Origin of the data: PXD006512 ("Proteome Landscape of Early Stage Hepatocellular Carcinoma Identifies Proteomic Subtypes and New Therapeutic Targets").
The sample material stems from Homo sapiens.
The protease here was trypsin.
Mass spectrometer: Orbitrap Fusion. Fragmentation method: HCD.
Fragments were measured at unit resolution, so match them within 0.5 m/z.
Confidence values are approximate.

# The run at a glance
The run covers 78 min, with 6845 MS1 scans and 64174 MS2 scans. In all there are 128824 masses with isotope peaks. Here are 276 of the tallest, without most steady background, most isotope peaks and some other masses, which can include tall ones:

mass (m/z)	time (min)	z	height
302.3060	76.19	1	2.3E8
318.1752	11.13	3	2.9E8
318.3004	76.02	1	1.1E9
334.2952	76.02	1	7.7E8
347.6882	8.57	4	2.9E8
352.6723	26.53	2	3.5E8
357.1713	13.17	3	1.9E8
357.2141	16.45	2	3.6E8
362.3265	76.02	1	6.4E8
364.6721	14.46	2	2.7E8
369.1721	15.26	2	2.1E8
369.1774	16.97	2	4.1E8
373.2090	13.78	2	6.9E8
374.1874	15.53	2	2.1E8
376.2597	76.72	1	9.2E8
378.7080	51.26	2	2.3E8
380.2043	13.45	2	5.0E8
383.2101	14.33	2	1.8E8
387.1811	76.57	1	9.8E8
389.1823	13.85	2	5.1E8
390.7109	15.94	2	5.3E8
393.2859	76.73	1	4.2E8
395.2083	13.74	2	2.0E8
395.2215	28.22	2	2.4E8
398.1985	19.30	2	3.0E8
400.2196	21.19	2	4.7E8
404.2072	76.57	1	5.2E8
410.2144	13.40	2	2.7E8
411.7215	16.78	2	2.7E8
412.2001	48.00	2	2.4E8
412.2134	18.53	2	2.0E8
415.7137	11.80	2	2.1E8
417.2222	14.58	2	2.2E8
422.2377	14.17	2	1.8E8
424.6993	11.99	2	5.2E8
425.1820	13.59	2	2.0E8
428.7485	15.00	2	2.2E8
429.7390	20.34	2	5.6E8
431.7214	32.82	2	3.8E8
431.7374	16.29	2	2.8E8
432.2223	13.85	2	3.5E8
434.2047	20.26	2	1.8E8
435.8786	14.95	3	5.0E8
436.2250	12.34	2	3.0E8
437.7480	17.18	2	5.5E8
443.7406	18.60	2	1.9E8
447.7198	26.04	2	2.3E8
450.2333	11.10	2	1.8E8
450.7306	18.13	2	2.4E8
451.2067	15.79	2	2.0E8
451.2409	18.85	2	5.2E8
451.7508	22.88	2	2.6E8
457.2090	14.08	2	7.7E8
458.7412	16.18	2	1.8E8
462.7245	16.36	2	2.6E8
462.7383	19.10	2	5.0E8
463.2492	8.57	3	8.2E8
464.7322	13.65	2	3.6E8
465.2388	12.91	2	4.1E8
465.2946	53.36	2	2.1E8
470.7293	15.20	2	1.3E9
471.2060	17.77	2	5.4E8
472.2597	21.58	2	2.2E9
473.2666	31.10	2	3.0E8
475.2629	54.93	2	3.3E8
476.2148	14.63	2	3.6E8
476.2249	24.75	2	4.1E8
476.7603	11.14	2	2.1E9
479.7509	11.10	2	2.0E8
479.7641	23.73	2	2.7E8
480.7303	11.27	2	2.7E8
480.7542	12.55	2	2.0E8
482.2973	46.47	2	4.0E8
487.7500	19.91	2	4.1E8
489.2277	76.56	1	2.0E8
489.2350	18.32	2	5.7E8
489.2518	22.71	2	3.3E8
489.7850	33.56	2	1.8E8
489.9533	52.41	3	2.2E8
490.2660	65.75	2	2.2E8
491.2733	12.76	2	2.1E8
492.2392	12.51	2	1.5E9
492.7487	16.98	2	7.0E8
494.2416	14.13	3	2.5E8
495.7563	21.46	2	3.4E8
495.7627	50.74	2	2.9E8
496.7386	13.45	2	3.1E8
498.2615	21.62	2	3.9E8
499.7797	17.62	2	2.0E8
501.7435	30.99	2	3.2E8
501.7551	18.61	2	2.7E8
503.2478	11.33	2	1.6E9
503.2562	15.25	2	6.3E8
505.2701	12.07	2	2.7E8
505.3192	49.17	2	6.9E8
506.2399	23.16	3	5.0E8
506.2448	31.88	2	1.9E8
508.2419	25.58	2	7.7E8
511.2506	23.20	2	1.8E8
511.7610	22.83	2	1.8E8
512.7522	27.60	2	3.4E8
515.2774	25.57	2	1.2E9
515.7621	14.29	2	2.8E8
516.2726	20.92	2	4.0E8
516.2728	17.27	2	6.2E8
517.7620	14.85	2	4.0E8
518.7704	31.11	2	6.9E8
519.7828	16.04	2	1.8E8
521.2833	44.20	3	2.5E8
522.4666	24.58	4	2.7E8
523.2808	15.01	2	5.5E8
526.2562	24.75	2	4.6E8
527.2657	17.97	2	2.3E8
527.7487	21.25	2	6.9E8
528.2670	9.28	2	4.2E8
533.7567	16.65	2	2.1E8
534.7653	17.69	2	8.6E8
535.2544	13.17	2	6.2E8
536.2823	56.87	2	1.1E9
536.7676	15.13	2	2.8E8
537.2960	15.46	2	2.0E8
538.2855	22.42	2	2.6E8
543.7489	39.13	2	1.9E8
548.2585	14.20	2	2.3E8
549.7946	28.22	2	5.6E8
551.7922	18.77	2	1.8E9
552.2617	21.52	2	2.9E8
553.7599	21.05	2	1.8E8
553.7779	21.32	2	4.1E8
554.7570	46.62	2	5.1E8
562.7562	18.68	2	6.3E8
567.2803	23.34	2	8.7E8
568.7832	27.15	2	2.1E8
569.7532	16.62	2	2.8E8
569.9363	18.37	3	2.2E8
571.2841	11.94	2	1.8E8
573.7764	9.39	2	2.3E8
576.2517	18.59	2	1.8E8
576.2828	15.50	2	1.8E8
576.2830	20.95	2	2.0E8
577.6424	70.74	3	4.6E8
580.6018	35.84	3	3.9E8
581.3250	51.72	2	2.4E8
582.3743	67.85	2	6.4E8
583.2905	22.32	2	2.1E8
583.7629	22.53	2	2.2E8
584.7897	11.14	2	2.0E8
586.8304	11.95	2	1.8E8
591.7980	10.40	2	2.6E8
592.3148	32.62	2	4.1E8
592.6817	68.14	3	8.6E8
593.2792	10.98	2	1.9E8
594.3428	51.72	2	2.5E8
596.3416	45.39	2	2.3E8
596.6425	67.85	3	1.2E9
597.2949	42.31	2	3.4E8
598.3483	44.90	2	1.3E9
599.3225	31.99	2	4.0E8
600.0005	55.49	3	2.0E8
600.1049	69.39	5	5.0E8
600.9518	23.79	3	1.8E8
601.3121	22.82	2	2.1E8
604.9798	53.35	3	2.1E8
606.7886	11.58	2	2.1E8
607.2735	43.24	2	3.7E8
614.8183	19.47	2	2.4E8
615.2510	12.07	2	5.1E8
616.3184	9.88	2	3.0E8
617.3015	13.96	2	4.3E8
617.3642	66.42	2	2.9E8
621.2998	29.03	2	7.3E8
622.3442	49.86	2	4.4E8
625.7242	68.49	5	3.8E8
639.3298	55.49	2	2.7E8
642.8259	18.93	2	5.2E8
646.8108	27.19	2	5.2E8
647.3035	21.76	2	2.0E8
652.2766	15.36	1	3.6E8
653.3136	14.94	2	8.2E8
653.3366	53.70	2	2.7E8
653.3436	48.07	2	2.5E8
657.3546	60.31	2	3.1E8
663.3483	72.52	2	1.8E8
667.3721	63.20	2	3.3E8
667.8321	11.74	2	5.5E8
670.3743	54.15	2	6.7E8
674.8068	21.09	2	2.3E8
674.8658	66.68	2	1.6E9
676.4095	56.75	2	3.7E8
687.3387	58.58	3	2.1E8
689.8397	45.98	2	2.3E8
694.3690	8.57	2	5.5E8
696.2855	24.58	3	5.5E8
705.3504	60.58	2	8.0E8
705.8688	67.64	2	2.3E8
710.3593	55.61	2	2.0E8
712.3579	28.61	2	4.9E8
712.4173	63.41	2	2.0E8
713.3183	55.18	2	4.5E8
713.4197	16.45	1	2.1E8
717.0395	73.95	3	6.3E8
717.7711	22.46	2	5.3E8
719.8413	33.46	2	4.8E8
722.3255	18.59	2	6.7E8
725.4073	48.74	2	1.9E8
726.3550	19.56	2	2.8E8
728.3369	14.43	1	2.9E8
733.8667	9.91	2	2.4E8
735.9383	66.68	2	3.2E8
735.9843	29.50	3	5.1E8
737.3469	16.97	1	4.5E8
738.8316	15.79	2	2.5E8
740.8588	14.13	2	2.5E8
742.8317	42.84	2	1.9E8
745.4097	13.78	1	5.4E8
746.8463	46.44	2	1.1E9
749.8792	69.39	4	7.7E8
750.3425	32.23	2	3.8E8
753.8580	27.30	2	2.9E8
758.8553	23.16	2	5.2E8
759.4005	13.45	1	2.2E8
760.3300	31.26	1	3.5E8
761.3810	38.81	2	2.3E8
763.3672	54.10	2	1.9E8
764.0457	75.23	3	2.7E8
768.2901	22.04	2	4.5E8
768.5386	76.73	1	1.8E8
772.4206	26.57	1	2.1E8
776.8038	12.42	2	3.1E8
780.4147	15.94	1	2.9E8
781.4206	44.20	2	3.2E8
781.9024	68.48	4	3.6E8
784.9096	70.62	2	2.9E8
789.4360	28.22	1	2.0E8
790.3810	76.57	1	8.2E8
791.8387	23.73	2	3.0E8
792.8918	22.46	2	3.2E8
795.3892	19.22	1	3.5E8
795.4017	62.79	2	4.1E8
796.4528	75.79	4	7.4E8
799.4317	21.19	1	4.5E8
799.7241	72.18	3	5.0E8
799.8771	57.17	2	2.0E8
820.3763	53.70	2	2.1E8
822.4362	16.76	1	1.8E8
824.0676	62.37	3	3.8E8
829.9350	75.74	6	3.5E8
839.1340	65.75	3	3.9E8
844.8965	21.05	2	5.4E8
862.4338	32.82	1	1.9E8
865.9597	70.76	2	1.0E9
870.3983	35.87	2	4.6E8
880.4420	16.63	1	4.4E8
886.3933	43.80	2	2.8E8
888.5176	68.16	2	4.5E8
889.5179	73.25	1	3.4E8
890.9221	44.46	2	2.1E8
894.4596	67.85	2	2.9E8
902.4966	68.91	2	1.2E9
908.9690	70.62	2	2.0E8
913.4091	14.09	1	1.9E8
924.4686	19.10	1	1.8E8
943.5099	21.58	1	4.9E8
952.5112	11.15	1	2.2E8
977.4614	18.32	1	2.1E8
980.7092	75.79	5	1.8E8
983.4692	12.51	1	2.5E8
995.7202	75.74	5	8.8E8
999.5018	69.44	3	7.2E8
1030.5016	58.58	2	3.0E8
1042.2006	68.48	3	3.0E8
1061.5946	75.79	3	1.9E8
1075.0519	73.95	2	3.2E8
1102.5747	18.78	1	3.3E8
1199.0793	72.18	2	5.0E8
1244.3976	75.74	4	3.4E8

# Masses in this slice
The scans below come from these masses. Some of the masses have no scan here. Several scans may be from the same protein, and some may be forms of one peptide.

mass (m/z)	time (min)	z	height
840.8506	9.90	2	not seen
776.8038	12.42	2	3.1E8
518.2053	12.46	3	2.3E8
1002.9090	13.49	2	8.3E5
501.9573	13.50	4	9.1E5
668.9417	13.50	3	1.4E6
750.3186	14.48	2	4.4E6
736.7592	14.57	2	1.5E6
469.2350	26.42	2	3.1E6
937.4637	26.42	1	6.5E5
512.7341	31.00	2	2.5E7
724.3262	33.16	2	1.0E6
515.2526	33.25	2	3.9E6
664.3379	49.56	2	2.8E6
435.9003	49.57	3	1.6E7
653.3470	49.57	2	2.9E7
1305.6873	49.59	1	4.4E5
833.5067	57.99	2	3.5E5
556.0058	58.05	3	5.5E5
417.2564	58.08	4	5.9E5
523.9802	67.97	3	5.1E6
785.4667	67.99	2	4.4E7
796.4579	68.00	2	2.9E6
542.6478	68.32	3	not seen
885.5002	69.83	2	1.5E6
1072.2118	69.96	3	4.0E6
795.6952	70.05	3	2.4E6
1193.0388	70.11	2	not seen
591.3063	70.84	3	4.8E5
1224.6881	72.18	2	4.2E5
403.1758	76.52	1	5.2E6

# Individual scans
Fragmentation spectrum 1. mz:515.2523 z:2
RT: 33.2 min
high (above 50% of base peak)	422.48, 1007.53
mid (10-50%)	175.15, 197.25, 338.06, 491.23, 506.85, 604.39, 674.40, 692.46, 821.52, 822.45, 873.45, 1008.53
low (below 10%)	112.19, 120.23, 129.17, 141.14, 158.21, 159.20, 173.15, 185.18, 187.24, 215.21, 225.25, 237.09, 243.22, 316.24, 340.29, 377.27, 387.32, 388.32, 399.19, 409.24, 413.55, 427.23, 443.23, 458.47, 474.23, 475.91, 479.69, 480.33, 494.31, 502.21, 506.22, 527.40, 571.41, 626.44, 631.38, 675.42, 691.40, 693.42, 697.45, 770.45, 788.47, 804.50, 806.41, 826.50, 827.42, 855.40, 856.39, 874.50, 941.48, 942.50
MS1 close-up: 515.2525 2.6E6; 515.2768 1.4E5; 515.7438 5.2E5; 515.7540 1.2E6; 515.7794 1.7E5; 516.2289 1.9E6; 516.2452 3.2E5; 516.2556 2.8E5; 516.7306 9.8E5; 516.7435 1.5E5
Peaks accounted for: y(1)-NH3 158.21, y(1) 175.15, y(2)-NH3 215.21, b(3) 338.06, b(4) 409.24, y(4) 458.47, y(5)-NH3 604.39, y(6)-H2O 674.40, y(6) 692.46, y(6) M+1 693.42, a(7) 770.45, y(7)-NH3 804.50, y(7) 821.52, y(7) M+1 822.45, a(8) 827.42, b(8) 855.40, y(8)-NH3 941.48
Putative peptide: ADEAYLIGR, carrying a sodium ion in place of a proton (+21.982 Da) at an undetermined site (prob. 90%)
Source protein: Pyruvate carboxylase, mitochondrial (PC, P11498)

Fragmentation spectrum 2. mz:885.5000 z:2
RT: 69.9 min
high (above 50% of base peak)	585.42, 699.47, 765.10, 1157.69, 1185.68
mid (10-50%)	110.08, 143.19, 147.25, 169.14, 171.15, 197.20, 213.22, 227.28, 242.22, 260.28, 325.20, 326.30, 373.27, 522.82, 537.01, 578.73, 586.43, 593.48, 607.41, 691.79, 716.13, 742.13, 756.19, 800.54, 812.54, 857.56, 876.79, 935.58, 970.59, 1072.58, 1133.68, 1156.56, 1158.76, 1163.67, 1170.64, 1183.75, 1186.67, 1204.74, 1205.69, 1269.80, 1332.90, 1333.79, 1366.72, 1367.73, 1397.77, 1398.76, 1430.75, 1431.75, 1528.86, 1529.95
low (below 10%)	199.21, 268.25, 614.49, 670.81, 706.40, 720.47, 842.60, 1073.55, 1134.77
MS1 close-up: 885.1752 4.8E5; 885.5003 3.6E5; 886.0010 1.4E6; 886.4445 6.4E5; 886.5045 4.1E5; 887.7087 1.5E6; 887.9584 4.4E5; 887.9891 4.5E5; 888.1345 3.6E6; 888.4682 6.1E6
Peaks accounted for: H immonium 110.08, a(2) 143.19, y(1) 147.25, b(2) 171.15, b(3) 242.22, y(2) 260.28, y(3) 373.27, y(5) 607.41, b(13)++ 699.47, y(6) 720.47, b(14)++ or y(13)-H2O++ 756.19, y(13)++ 765.10, b(8) or y(14)++ 800.54, b(15)++ 812.54, y(7) 857.56, prec-H2O++ 876.79, y(8) 970.59, y(9) 1133.68, y(9) M+1 1134.77, b(11) 1163.67, y(10) 1204.74, y(10) M+1 1205.69, y(11) 1332.90, y(11) M+1 1333.79, b(13) 1397.77, b(13) M+1 1398.76, y(12) 1431.75, y(13) 1528.86, y(13) M+1 1529.95
Putative peptide: GLAPVQAYLHIPDIIK and a sodium ion in place of a proton (+21.982 Da), position not fixed by the fragments (prob. 90%)
Source protein: Pyruvate carboxylase, mitochondrial (PC, P11498)

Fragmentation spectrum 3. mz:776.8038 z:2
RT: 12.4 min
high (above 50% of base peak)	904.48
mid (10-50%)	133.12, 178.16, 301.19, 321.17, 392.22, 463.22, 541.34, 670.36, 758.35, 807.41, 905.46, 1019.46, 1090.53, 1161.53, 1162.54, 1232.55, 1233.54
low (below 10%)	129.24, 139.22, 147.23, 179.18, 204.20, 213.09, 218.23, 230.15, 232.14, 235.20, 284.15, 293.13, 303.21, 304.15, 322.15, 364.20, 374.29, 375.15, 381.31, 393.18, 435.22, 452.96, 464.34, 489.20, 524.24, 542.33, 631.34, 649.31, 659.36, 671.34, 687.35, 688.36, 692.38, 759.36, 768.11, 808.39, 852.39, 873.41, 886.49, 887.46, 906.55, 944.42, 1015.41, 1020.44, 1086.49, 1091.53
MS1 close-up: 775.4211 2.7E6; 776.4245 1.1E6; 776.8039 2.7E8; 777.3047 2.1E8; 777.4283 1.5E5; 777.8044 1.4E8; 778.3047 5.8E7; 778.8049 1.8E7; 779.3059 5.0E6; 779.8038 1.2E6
Peaks accounted for: y(1)-H2O 129.24, a(1) 133.12, y(1) 147.23, y(2) 218.23, a(2) 293.13, b(2)-H2O 303.21, b(2) 321.17, b(3)-H2O 374.29, b(3)-NH3 375.15, y(3) 381.31, b(3) 392.22, b(3) M+1 393.18, a(4) 435.22, y(7)++ 452.96, b(4) 463.22, b(4) M+1 464.34, y(4)-NH3 524.24, y(4) 541.34, y(4) M+1 542.33, b(6)-H2O 631.34, b(6) 649.31, y(5) 670.36, y(5) M+1 671.34, y(6) 807.41, y(6) M+1 808.39, y(7)-H2O 886.49, y(7) 904.48, y(7) M+1 905.46, y(8) 1019.46, y(8) M+1 1020.44, y(9) 1090.53, y(9) M+1 1091.53, y(10) 1161.53, y(10) M+1 1162.54, y(11) 1232.55, y(11) M+1 1233.54
Putative peptide: C[Carbamidomethyl]C[Carbamidomethyl]AAADPHEC[Carbamidomethyl]YAK (prob. 99%)
Source protein: Albumin (ALB, P02768)

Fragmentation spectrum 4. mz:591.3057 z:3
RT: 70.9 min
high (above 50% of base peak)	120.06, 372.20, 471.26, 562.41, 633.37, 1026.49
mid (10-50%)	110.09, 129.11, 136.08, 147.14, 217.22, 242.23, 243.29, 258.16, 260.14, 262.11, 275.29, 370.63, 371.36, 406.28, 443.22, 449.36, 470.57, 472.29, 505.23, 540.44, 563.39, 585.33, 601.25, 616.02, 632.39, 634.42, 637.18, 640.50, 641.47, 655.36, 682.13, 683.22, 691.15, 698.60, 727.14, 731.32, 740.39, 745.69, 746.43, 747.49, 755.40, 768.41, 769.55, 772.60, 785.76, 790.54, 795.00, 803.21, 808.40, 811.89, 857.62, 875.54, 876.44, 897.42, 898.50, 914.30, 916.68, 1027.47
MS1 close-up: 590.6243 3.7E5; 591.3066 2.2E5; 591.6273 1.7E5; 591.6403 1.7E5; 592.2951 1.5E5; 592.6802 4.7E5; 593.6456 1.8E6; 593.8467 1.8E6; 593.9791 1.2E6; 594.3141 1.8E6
Peaks accounted for: H immonium 110.09, F immonium 120.06, y(1)-H2O 129.11, y(1) 147.14, y(2)-NH3 258.16, y(2) 275.29, b(3) 372.20, y(3) 406.28, a(4) 443.22, b(8)++ 449.36, b(4) 471.26, y(4) 505.23, y(5) 562.41, y(5) M+1 563.39, prec-H2O+++ 585.33, y(6) 633.37, b(6) 655.36, a(7) or b(14)-H2O++ 740.39, y(7) 746.43, y(7) M+1 747.49, b(7) 768.41, y(14)++ 769.55, y(8) 875.54, y(8) M+1 876.44, b(8) 897.42, b(8) M+1 898.50, b(9) 1026.49, b(9) M+1 1027.47
Putative peptide: SFHVPSLEELAGVMQK (prob. 99%)
Source protein: Ester hydrolase C11orf54 (C11orf54, Q9H0W9)

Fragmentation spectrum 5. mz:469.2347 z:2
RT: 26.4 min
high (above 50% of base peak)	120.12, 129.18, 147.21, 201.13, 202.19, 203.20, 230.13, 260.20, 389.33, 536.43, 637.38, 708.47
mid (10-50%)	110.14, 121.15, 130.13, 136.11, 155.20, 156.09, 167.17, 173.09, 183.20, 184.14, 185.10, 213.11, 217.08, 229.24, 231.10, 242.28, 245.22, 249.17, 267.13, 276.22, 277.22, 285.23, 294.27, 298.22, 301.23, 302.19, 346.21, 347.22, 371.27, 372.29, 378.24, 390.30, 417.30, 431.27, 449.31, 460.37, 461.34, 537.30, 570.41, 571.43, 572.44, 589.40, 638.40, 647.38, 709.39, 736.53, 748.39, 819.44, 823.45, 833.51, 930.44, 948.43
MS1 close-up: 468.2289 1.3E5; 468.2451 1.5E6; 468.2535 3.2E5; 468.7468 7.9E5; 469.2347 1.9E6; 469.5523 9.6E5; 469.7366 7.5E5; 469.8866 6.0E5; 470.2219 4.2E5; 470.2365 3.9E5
Peaks accounted for: F immonium 120.12, y(1)-H2O 129.18, y(1) 147.21, b(2)-NH3 213.11, b(2) 230.13, y(2)-H2O 242.28, y(2) 260.20, b(3) 301.23, y(3) 389.33, prec-H2O++ 460.37, y(4) 536.43, y(4) M+1 537.30, y(5) 637.38, y(5) M+1 638.40, y(6) 708.47, y(6) M+1 709.39, y(7) 823.45
Putative peptide: NDATFEIK (prob. 99%)
Source protein: Pyruvate dehydrogenase E1 component subunit alpha, somatic form, mitochondrial (PDHA1, P08559) (or a close relative)

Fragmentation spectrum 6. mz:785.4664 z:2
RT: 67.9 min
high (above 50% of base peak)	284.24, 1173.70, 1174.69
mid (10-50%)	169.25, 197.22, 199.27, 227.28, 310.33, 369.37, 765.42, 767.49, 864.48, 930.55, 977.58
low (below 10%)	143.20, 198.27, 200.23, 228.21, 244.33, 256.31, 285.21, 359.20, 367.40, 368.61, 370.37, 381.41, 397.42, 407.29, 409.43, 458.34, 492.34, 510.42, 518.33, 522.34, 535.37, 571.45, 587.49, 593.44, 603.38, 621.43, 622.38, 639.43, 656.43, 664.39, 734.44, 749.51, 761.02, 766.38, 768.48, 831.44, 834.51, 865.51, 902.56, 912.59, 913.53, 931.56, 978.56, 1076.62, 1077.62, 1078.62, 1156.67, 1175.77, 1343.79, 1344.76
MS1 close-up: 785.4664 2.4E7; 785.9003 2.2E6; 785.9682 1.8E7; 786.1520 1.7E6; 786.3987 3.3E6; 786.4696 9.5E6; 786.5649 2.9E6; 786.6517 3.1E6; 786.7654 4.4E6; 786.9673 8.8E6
Peaks accounted for: a(2) 199.27, b(2) 227.28, y(2) 244.33, a(3) 256.31, b(3) 284.24, a(4) 369.37, b(4) 397.42, y(3) 407.29, y(4)-NH3 518.33, y(4) 535.37, y(10)++ 587.49, b(6) 593.44, y(5) 664.39, y(6) 765.42, y(6) M+1 766.38, y(7) 864.48, y(7) M+1 865.51, y(8) 977.58, y(8) M+1 978.56, y(9) 1076.62, y(9) M+1 1077.62, y(10)-NH3 1156.67, y(10) 1173.70, y(10) M+1 1174.69, y(12) 1343.79, y(12) M+1 1344.76
Putative peptide: ILGIPVIVTEQYPK (prob. 99%)
Source protein: Isochorismatase domain-containing protein 1 (ISOC1, Q96CN7)

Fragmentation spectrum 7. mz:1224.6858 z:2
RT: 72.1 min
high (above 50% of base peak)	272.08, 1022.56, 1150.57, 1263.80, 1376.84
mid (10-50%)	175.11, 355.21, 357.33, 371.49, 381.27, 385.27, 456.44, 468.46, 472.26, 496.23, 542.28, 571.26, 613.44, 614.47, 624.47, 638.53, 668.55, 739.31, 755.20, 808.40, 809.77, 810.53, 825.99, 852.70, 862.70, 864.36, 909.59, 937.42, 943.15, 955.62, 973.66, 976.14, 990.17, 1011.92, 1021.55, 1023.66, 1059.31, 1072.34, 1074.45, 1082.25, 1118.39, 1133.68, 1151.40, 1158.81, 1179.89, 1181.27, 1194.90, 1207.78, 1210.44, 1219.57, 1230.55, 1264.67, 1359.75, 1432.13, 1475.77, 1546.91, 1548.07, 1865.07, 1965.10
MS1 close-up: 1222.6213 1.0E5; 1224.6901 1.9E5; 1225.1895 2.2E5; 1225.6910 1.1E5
Peaks accounted for: b(3) 272.08, a(4) 357.33, y(3) 381.27, b(4) 385.27, a(5) 456.44, y(4) 496.23, y(5) 624.47, b(7)-H2O 668.55, y(6) 739.31, y(7) 810.53, y(8) 909.59, b(10)-H2O 955.62, b(10) 973.66, y(9) 1022.56, y(9) M+1 1023.66, y(10) 1150.57, y(10) M+1 1151.40, y(11) 1263.80, y(11) M+1 1264.67, y(12)-NH3 1359.75, y(12) 1376.84, y(13) 1475.77, y(14) 1546.91, y(14) M+1 1548.07, y(18) 1965.10
Putative peptide: TGIIVTTSEAVLLQLVADKDHPK (prob. 99%)
Source protein: Isochorismatase domain-containing protein 1 (ISOC1, Q96CN7)

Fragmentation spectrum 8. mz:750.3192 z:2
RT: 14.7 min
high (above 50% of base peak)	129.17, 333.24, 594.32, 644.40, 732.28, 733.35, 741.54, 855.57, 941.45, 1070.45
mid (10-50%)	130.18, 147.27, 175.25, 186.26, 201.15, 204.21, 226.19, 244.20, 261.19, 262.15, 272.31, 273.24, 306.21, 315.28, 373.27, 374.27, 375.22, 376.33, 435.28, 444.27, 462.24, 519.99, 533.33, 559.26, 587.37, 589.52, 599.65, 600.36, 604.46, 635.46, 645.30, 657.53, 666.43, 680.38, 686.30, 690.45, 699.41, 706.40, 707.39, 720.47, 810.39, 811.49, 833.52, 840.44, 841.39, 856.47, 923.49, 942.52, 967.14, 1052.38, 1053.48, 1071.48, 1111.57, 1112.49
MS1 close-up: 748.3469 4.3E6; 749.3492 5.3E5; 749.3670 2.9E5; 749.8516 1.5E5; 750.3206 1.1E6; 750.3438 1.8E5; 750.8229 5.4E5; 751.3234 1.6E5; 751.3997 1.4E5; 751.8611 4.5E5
Peaks accounted for: y(1)-H2O 129.17, y(1) 147.27, y(2)-H2O 186.26, y(2) 204.21, y(3)-H2O 315.28, y(3) 333.24, y(4)-H2O 444.27, y(4) 462.24, b(9)++ 519.99, y(5) 533.33, b(5) 559.26, y(11)++ 657.53, y(6) 680.38, prec-H2O++ 741.54, y(7) 840.44, y(7) M+1 841.39, y(8)-H2O 923.49, y(8) 941.45, y(8) M+1 942.52, y(9) 1070.45, y(9) M+1 1071.48
Putative peptide: ADDKETC[Carbamidomethyl]FAEEGK (prob. 99%)
Source protein: Albumin (ALB, P02768)

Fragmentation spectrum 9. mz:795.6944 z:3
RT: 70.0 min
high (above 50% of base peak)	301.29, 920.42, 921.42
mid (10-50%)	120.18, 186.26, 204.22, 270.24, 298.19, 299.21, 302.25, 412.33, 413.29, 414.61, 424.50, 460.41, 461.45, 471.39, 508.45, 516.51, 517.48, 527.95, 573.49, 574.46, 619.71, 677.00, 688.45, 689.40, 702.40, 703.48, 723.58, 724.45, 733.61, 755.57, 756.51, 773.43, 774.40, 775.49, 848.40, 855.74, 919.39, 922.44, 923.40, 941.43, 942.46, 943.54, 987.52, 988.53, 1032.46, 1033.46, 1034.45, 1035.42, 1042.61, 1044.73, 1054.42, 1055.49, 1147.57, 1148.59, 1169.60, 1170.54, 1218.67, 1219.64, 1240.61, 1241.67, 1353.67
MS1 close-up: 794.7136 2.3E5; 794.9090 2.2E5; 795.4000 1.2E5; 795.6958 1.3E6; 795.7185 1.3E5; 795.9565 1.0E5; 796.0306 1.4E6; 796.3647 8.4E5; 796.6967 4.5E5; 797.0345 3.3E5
Peaks accounted for: -
Putative peptide: none found

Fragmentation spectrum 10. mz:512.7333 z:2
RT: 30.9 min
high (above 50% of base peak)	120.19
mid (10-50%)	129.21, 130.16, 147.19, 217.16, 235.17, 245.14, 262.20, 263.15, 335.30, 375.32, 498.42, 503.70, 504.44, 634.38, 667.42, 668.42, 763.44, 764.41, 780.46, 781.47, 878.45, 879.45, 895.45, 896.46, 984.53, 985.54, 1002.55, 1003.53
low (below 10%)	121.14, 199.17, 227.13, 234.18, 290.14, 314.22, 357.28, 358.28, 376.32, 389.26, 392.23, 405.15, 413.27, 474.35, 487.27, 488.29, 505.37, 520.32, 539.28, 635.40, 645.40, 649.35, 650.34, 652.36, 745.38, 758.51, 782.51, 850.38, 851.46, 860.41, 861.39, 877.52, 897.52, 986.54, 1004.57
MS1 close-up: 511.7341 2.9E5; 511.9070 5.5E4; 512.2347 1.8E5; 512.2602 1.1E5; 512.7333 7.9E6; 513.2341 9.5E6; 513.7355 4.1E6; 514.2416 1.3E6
Peaks accounted for: y(1)-H2O 129.21, y(1)-NH3 130.16, y(1) 147.19, a(2) 217.16, b(2)-H2O 227.13, b(2) 245.14, y(3)-H2O 357.28, b(3) 358.28, y(3) 375.32, y(3) M+1 376.32, y(4)-NH3 487.27, prec-H2O++ 503.70, y(5)-H2O 649.35, y(5) 667.42, y(5) M+1 668.42, y(6)-NH3 763.44, b(6) 764.41, y(6) 780.46, y(6) M+1 781.47, b(7)-H2O 860.41, y(7)-H2O 877.52, b(7) 878.45, b(7) M+1 879.45, y(7) 895.45
Putative peptide: EN[Deamidated]IYENNK (prob. 75%); else ENIYENN[Deamidated]K (prob. 20%)
Source protein: MICAL-like protein 2 (MICALL2, Q8IY33)

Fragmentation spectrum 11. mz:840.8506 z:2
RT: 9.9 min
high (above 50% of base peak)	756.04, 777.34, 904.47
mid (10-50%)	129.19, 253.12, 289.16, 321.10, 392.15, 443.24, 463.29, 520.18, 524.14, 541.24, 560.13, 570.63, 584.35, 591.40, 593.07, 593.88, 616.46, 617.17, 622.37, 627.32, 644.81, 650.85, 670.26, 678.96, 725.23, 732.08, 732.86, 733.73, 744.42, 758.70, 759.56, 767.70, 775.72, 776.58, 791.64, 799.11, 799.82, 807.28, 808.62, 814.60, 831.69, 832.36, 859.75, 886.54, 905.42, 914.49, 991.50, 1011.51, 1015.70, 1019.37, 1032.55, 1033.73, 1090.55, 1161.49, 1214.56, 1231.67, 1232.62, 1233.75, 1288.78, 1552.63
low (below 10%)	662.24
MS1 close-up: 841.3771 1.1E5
Compared with scan 3, the neutral mass is about 128.09 Da heavier. Recurring here: scan 3's y(4), y(5), y(6), y(7), y(8), y(9), y(10) and y(11). Shifted by that mass: that scan's b(3) to 520.18 (b(4) here), b(4) to 591.40 (b(5) here), b(6) to 777.34 (b(7) here).
Peaks accounted for: y(1)-H2O 129.19, b(2) 289.16, b(4) 520.18, y(4) 541.24, b(5) 591.40, b(11)++ 650.85, b(6) 662.24, y(5) 670.26, b(7) 777.34, y(6) 807.28, y(7) 904.47, y(7) M+1 905.42, b(9) 1011.51, y(8) 1019.37, y(9) 1090.55, y(10) 1161.49, y(11)-H2O 1214.56, y(11) 1232.62, y(11) M+1 1233.75, y(13) 1552.63
Putative peptide: KC[Carbamidomethyl]C[Carbamidomethyl]AAADPHEC[Carbamidomethyl]YAK (prob. 99%)
Source protein: Albumin (ALB, P02768)

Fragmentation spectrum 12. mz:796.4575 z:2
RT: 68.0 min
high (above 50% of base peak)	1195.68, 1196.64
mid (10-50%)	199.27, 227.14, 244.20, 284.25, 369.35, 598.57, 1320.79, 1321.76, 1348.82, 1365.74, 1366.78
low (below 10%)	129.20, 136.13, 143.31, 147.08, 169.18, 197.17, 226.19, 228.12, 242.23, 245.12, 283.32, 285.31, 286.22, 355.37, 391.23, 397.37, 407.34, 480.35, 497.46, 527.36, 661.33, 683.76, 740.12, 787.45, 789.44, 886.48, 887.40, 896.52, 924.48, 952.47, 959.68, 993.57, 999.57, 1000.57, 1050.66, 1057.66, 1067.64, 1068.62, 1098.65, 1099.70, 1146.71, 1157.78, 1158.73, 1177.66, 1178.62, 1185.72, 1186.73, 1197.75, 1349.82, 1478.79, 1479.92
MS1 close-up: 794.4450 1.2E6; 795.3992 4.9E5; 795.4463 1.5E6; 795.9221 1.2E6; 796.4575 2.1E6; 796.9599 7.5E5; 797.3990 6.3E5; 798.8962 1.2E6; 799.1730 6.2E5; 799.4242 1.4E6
Against scan 6, this peptide measures about 21.98 Da heavier. Shared peaks include that scan's b(3), b(4), y(2) and y(3). Shifted by that mass: scan 6's y(6) to 787.45, y(7) to 886.48, y(8) to 999.57, y(9) to 1098.65, y(10) to 1195.68.
Peaks accounted for: y(1)-H2O 129.20, Y immonium 136.13, y(1) 147.08, a(2) 199.27, y(2)-H2O 226.19, b(2) or y(2)-NH3 227.14, y(2) 244.20, b(3) 284.25, a(4) 369.35, b(4) 397.37, y(3) 407.34, y(10)++ 598.57, y(13)++ 740.12, y(6) 787.45, y(7) 886.48, y(7) M+1 887.40, y(8) 999.57, y(8) M+1 1000.57, b(10) 1057.66, y(9) 1098.65, y(9) M+1 1099.70, a(11) 1157.78, y(10)-H2O 1177.66, b(11) 1185.72, b(11) M+1 1186.73, y(10) 1195.68, y(10) M+1 1196.64, a(12) 1320.79, b(12) 1348.82, b(12) M+1 1349.82, y(12) 1365.74, y(12) M+1 1366.78, y(13) 1478.79, y(13) M+1 1479.92
Putative peptide: ILGIPVIVTEQYPK + a sodium ion in place of a proton (+21.982 Da) (site open) (prob. 90%)
Source protein: Isochorismatase domain-containing protein 1 (ISOC1, Q96CN7)

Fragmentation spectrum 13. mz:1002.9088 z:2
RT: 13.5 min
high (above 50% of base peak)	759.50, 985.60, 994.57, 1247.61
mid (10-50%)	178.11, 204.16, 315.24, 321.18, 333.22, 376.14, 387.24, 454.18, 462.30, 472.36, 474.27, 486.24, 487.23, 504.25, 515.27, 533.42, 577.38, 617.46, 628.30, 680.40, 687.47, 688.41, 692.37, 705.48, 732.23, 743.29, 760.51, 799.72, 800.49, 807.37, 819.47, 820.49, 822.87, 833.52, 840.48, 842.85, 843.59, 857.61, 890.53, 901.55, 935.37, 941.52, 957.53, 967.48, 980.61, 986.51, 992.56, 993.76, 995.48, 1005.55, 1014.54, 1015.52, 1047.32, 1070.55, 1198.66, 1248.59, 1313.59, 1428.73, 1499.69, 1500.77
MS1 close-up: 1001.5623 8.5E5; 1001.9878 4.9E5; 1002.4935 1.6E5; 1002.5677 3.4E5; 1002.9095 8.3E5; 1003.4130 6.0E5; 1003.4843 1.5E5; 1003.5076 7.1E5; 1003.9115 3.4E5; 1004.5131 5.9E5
Relative to scan 8, this peptide measures about 505.18 Da heavier. Shared peaks include that scan's y(2), y(3), y(4), y(5), y(6), y(7), y(8) and y(9).
Peaks accounted for: y(2) 204.16, y(3)-H2O 315.24, b(2) 321.18, y(3) 333.22, y(4) 462.30, y(5) 533.42, b(4) 577.38, y(6) 680.40, b(5) 692.37, b(6) 807.37, y(7) 840.48, b(14)++ 901.55, b(7) 935.37, y(8) 941.52, prec-H2O++ 993.76, y(9) 1070.55, y(10) 1198.66, y(11) 1313.59, y(12) 1428.73, y(13) 1499.69, y(13) M+1 1500.77
Putative peptide: C[Carbamidomethyl]C[Carbamidomethyl]K[Carbamidomethyl]ADDKETC[Carbamidomethyl]FAEEGK (prob. 90%)
Source protein: Albumin (ALB, P02768)

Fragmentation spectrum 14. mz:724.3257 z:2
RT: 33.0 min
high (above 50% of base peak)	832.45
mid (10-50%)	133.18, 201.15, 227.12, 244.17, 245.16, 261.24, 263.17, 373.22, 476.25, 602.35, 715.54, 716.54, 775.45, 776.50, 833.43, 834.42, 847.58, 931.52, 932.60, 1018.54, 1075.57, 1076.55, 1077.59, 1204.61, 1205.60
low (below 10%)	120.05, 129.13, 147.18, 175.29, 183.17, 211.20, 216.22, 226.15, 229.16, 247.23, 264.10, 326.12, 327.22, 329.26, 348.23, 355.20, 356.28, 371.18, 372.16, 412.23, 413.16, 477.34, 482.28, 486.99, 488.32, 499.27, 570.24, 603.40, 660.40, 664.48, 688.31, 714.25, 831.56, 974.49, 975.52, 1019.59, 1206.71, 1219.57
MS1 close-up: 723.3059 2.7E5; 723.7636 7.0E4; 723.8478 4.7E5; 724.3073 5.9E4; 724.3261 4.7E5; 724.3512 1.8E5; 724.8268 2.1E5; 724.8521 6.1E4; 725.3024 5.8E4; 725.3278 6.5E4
Peaks accounted for: F immonium 120.05, y(1) 175.29, a(2) 216.22, b(2)-H2O 226.15, b(2)-NH3 227.12, b(2) 244.17, y(3) 329.26, b(3)-H2O 355.20, b(3) 373.22, b(4)-H2O 412.23, b(4)-NH3 413.16, y(4) 476.25, y(4) M+1 477.34, b(5)-H2O 499.27, y(6)-H2O 660.40, prec-H2O++ 715.54, y(7) 775.45, y(7) M+1 776.50, y(8) 832.45, y(8) M+1 833.43, y(9) 931.52, y(9) M+1 932.60, y(10) 1018.54, y(10) M+1 1019.59, y(11) 1075.57, y(11) M+1 1076.55, y(12) 1204.61, y(12) M+1 1205.60
Putative peptide: DQEGSVGPSDFGPR (prob. 99%)
Source protein: Carbohydrate-responsive element-binding protein (MLXIPL, Q9NP71)

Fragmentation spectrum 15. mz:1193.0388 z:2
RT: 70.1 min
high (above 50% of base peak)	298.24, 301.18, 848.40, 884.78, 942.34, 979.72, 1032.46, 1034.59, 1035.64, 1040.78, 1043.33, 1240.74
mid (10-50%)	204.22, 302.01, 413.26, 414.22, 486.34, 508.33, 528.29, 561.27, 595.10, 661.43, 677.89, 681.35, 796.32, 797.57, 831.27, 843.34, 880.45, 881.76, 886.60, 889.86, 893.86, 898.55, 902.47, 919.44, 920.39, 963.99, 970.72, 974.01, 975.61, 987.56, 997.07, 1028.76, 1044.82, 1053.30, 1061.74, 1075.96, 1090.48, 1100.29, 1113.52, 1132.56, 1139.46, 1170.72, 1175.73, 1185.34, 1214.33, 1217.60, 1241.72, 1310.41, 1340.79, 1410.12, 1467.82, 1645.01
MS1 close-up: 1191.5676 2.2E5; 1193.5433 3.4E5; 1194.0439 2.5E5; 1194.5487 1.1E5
Peaks accounted for: y(2) 204.22, b(2) 298.24, y(3) 301.18, b(3) 413.26, y(5) 486.34, y(10)++ 528.29, b(6) 848.40, b(7) 919.44, b(7) M+1 920.39, b(8) 1032.46, y(19)++ 1044.82, y(12) 1240.74, y(12) M+1 1241.72
Putative peptide: C[Carbamidomethyl]HDFQC[Carbamidomethyl]ALLANLFASEGQPGK + a sodium ion in place of a proton (+21.982 Da) (site open) (prob. 90%)
Source protein: Ester hydrolase C11orf54 (C11orf54, Q9H0W9)

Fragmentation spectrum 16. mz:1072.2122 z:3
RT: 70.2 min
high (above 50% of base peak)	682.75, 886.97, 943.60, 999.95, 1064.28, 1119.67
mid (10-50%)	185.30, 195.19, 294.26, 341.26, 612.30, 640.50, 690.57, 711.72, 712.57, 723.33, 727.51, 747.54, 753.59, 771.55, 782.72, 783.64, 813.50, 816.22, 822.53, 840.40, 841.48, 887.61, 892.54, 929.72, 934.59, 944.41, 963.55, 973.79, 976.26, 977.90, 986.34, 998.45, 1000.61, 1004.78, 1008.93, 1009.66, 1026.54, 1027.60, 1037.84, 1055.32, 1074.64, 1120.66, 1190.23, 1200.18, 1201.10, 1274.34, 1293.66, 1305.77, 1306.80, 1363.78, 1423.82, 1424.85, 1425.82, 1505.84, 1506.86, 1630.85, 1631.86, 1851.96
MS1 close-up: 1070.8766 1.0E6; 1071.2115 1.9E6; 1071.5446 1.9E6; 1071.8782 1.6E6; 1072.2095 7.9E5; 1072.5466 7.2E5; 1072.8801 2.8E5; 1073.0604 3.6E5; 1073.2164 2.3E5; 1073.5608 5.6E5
Peaks accounted for: -
Putative peptide: unidentified

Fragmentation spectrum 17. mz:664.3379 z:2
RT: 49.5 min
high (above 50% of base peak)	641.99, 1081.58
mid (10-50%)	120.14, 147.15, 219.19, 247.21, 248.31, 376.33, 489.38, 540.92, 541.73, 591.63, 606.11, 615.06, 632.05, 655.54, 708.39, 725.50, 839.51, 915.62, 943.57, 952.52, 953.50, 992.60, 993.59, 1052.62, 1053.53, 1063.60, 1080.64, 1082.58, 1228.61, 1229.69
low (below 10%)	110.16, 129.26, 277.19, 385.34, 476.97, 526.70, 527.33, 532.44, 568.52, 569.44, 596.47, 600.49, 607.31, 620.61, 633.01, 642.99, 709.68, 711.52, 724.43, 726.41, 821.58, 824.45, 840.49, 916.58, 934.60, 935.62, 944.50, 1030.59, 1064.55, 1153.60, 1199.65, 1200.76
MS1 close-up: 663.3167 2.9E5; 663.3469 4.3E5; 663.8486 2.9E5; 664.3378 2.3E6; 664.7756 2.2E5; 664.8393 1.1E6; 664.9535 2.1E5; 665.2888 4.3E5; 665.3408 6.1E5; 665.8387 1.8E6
Peaks accounted for: -
Putative peptide: no peptide assigned

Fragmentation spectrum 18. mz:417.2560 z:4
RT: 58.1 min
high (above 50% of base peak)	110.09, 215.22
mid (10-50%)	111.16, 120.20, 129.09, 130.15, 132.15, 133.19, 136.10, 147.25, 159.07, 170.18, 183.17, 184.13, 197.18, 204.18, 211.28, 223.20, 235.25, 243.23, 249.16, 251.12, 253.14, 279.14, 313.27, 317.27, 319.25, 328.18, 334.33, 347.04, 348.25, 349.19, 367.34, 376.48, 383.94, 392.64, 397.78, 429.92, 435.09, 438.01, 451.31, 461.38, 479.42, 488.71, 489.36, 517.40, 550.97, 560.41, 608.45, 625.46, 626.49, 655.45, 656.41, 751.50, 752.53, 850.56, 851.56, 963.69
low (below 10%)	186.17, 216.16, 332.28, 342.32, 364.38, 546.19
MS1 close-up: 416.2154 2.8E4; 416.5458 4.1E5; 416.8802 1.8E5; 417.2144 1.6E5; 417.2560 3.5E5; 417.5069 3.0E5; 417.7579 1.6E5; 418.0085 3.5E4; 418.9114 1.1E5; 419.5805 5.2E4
Peaks accounted for: H immonium 110.09, y(1)-NH3 130.15, y(1) 147.25, y(2)-H2O 186.17, y(2) 204.18, a(2) 215.22, b(2) 243.23, y(3) 317.27, y(7)++ 376.48, y(5) 517.40, y(10)++ 550.97, y(7) 751.50, y(7) M+1 752.53, y(8) 850.56, y(8) M+1 851.56, y(9) 963.69
Putative peptide: IEIPIHIVPHVTIGK (prob. 99%)
Source protein: Lys-63-specific deubiquitinase BRCC36 (BRCC3, P46736)

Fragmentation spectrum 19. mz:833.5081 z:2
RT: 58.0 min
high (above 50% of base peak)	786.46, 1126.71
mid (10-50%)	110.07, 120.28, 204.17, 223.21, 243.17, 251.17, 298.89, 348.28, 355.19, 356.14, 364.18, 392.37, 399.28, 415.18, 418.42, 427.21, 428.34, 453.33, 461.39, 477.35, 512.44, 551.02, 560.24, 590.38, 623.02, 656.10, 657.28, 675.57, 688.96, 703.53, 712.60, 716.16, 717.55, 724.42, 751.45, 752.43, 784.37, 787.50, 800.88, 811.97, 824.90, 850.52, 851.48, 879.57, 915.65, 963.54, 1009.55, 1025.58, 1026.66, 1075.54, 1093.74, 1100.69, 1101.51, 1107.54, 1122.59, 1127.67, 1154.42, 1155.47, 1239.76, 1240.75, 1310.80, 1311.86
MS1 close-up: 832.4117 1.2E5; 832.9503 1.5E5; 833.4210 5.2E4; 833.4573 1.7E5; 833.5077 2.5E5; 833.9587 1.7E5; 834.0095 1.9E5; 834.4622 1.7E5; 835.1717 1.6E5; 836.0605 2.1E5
Same neutral mass as scan 18, in a different charge state and at about the same time. The peaks in common include scan 18's b(2), y(2), y(7), y(8), y(9) and y(10)++.
Peaks accounted for: H immonium 110.07, y(2) 204.17, b(2) 243.17, b(3) 356.14, b(4) 453.33, y(10)++ 551.02, y(12)++ 656.10, b(12)++ or a(6) 675.57, b(6) or y(13)-H2O++ 703.53, y(13)++ 712.60, y(7) 751.45, y(7) M+1 752.43, y(8) 850.52, y(8) M+1 851.48, b(8) 915.65, y(9) 963.54, y(10) 1100.69, y(10) M+1 1101.51, y(12) 1310.80, y(12) M+1 1311.86
Putative peptide: IEIPIHIVPHVTIGK (prob. 99%)
Source protein: Lys-63-specific deubiquitinase BRCC36 (BRCC3, P46736)

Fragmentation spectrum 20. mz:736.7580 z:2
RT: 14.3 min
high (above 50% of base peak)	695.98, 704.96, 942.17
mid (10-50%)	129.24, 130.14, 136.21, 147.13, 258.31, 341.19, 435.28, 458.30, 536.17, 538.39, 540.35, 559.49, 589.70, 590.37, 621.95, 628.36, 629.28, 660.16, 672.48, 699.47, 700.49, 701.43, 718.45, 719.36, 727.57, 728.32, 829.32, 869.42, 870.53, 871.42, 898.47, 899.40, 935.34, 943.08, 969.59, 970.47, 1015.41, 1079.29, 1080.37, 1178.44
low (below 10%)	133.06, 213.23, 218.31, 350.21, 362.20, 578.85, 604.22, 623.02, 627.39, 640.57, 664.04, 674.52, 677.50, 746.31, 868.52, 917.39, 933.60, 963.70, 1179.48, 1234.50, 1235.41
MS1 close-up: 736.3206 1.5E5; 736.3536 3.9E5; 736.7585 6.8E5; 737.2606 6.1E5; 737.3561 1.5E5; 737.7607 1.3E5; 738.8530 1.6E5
Peaks accounted for: y(1)-H2O 129.24, y(1)-NH3 130.14, Y immonium 136.21, y(1) 147.13, b(2)-H2O 213.23, y(2) 218.31, y(4) 538.39, y(9)++ 540.35, y(10)++ 621.95, y(11)++ 672.48, y(6) 746.31, b(8)-H2O 917.39, b(8) 935.34, y(9) 1079.29, y(9) M+1 1080.37
Putative peptide: ETYGEM[Oxidation]ADC[Carbamidomethyl]C[Carbamidomethyl]AK + a sodium ion in place of a proton (+21.982 Da) (site open) (prob. 90%)
Source protein: Albumin (ALB, P02768)

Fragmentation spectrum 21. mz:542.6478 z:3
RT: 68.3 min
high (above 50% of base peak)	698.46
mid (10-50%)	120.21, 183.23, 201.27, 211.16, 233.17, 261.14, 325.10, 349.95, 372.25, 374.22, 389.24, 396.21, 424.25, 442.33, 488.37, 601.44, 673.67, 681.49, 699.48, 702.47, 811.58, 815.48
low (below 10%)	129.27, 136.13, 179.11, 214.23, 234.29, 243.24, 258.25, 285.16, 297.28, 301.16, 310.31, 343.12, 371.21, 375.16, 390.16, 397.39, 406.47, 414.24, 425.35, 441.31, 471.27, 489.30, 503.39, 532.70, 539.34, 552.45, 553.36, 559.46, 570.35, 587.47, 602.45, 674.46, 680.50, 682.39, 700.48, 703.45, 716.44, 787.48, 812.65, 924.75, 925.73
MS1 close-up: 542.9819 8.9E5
Peaks accounted for: Y immonium 136.13, a(2) 201.27, b(2)-H2O 211.16, a(3) or y(2)-NH3 258.25, y(6)++ 349.95, y(3)-NH3 372.25, y(3) 389.24, y(3) M+1 390.16, y(7)++ 406.47, b(5)-H2O 424.25, b(5)-H2O M+1 425.35, b(5) 442.33, y(4)-NH3 471.27, y(4) 488.37, y(4) M+1 489.30, b(6) 539.34, y(5) 601.44, y(5) M+1 602.45, y(6)-H2O 680.50, y(6)-NH3 681.49, y(6)-NH3 M+1 682.39, y(6) 698.46, b(7) 702.47, b(7) M+1 703.45, y(7) 811.58, y(7) M+1 812.65, b(8) 815.48, y(8) 924.75, y(8) M+1 925.73
Putative peptide: EVGGVPYLLPLVNQK (prob. 98%)
Source protein: Ester hydrolase C11orf54 (C11orf54, Q9H0W9)

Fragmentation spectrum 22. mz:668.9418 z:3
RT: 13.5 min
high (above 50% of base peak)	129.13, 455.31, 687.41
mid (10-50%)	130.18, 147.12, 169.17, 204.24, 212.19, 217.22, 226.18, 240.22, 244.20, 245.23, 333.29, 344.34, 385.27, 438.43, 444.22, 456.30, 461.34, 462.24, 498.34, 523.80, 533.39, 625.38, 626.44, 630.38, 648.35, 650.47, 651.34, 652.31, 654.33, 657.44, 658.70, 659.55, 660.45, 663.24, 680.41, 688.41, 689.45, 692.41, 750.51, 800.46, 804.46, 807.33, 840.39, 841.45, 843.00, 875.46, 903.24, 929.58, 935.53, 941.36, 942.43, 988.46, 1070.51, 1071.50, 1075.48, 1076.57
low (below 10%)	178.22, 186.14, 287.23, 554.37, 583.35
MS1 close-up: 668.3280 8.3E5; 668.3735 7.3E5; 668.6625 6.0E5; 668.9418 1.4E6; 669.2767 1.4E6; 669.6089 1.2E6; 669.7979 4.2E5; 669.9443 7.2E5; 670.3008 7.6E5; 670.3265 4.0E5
Same neutral mass as scan 13, at another charge and at about the same time. Shared peaks include scan 13's b(7), y(2), y(3), y(5), y(6), y(7), y(8) and y(9).
Peaks accounted for: y(1)-H2O 129.13, y(1) 147.12, y(2)-H2O 186.14, y(2) 204.24, y(3) 333.29, y(5) 533.39, b(9)++ 583.35, y(11)++ 657.44, y(6) 680.41, b(5) 692.41, y(13)++ 750.51, b(6) 807.33, y(7) 840.39, y(7) M+1 841.45, y(14)++ 843.00, b(7) 935.53, y(8) 941.36, y(8) M+1 942.43, y(9) 1070.51, y(9) M+1 1071.50
Putative peptide: C[Carbamidomethyl]C[Carbamidomethyl]K[Carbamidomethyl]ADDKETC[Carbamidomethyl]FAEEGK (prob. 85%)
Source protein: Albumin (ALB, P02768)

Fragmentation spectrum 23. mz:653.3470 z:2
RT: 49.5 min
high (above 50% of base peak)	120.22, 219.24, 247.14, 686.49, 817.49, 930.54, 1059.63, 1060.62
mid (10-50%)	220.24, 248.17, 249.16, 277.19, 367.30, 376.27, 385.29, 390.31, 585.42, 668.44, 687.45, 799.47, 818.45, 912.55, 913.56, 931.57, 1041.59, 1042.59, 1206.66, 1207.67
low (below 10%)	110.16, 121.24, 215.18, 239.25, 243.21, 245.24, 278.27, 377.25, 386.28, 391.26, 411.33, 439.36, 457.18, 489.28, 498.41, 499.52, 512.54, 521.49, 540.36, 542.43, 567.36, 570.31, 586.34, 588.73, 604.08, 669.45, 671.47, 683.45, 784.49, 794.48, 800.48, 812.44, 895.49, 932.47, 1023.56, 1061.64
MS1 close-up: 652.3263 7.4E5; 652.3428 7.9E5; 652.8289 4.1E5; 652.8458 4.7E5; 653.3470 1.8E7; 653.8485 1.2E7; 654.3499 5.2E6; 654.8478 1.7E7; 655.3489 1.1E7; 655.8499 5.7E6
Peaks accounted for: H immonium 110.16, F immonium 120.22, a(2) 219.24, b(2) 247.14, y(2) 248.17, y(3)-H2O 367.30, b(3) 376.27, b(3) M+1 377.25, y(3) 385.29, y(3) M+1 386.28, b(4) 489.28, y(4) 498.41, y(4) M+1 499.52, y(9)-H2O++ 521.49, y(5)-H2O 567.36, y(5) 585.42, y(5) M+1 586.34, y(10)++ 604.08, y(6)-H2O 668.44, y(6) 686.49, y(6) M+1 687.45, y(7)-H2O 799.47, y(7) 817.49, y(7) M+1 818.45, y(8)-H2O 912.55, y(8) 930.54, y(8) M+1 931.57, y(9)-H2O 1041.59, y(9) 1059.63, y(9) M+1 1060.62, y(10) 1206.66, y(10) M+1 1207.67
Putative peptide: VFELMTSLHTK (prob. 99%)
Source protein: Proteasome activator complex subunit 1 (PSME1, Q06323)

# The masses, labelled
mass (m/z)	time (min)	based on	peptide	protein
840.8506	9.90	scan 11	KC[Carbamidomethyl]C[Carbamidomethyl]AAADPHEC[Carbamidomethyl]YAK	ALB
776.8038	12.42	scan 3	C[Carbamidomethyl]C[Carbamidomethyl]AAADPHEC[Carbamidomethyl]YAK	ALB
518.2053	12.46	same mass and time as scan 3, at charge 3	C[Carbamidomethyl]C[Carbamidomethyl]AAADPHEC[Carbamidomethyl]YAK	ALB
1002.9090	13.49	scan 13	C[Carbamidomethyl]C[Carbamidomethyl]K[Carbamidomethyl]ADDKETC[Carbamidomethyl]FAEEGK	ALB
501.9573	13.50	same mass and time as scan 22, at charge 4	C[Carbamidomethyl]C[Carbamidomethyl]K[Carbamidomethyl]ADDKETC[Carbamidomethyl]FAEEGK	ALB
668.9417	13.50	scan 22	C[Carbamidomethyl]C[Carbamidomethyl]K[Carbamidomethyl]ADDKETC[Carbamidomethyl]FAEEGK	ALB
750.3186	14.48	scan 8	ADDKETC[Carbamidomethyl]FAEEGK	ALB
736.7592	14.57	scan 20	ETYGEM[Oxidation]ADC[Carbamidomethyl]C[Carbamidomethyl]AK with a sodium ion in place of a proton (+21.982 Da); the site is not settled	ALB
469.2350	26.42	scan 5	NDATFEIK	PDHA1 (or a close relative)
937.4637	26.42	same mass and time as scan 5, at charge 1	NDATFEIK	PDHA1 (or a close relative)
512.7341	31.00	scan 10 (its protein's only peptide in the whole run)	EN[Deamidated]IYENNK (site uncertain)	MICALL2 (rests on one peptide)
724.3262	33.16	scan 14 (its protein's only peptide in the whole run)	DQEGSVGPSDFGPR	MLXIPL (rests on one peptide)
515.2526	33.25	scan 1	ADEAYLIGR and a sodium ion in place of a proton (+21.982 Da), position not fixed by the fragments	PC
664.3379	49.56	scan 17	not assigned	-
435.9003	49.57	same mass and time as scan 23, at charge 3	VFELMTSLHTK	PSME1
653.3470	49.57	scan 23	VFELMTSLHTK	PSME1
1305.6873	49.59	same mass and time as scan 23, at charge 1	VFELMTSLHTK	PSME1
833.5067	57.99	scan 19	IEIPIHIVPHVTIGK	BRCC3
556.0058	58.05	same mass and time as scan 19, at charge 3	IEIPIHIVPHVTIGK	BRCC3
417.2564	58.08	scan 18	IEIPIHIVPHVTIGK	BRCC3
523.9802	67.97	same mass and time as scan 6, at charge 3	ILGIPVIVTEQYPK	ISOC1
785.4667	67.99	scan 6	ILGIPVIVTEQYPK	ISOC1
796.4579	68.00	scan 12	ILGIPVIVTEQYPK with a sodium ion in place of a proton (+21.982 Da) (unlocalised)	ISOC1
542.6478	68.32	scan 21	EVGGVPYLLPLVNQK	C11orf54
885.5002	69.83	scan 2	GLAPVQAYLHIPDIIK with a sodium ion in place of a proton (+21.982 Da) (unlocalised)	PC
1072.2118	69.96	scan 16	not assigned	-
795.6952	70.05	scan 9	not assigned	-
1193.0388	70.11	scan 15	C[Carbamidomethyl]HDFQC[Carbamidomethyl]ALLANLFASEGQPGK with a sodium ion in place of a proton (+21.982 Da) (unlocalised)	C11orf54
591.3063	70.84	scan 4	SFHVPSLEELAGVMQK	C11orf54
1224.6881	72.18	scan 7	TGIIVTTSEAVLLQLVADKDHPK	ISOC1
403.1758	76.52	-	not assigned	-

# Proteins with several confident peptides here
- Scans 1 and 2: 2 peptides of Pyruvate carboxylase, mitochondrial (PC, P11498). These scans cover residues 80-104 of its 1178 residues.
- Scans 3, 8, 11, 13, 20 and 22: 5 peptides of Albumin (ALB, P02768). These scans cover residues 106-117, 383-396 and 582-597 of its 609 residues.
- Scans 4, 15 and 21: 3 peptides of Ester hydrolase C11orf54 (C11orf54, Q9H0W9). These scans cover residues 7-22, 61-75 and 149-169 of its 315 residues.
- Scans 6, 7 and 12: 2 peptides of Isochorismatase domain-containing protein 1 (ISOC1, Q96CN7). These scans cover residues 149-162 and 255-277 of its 298 residues.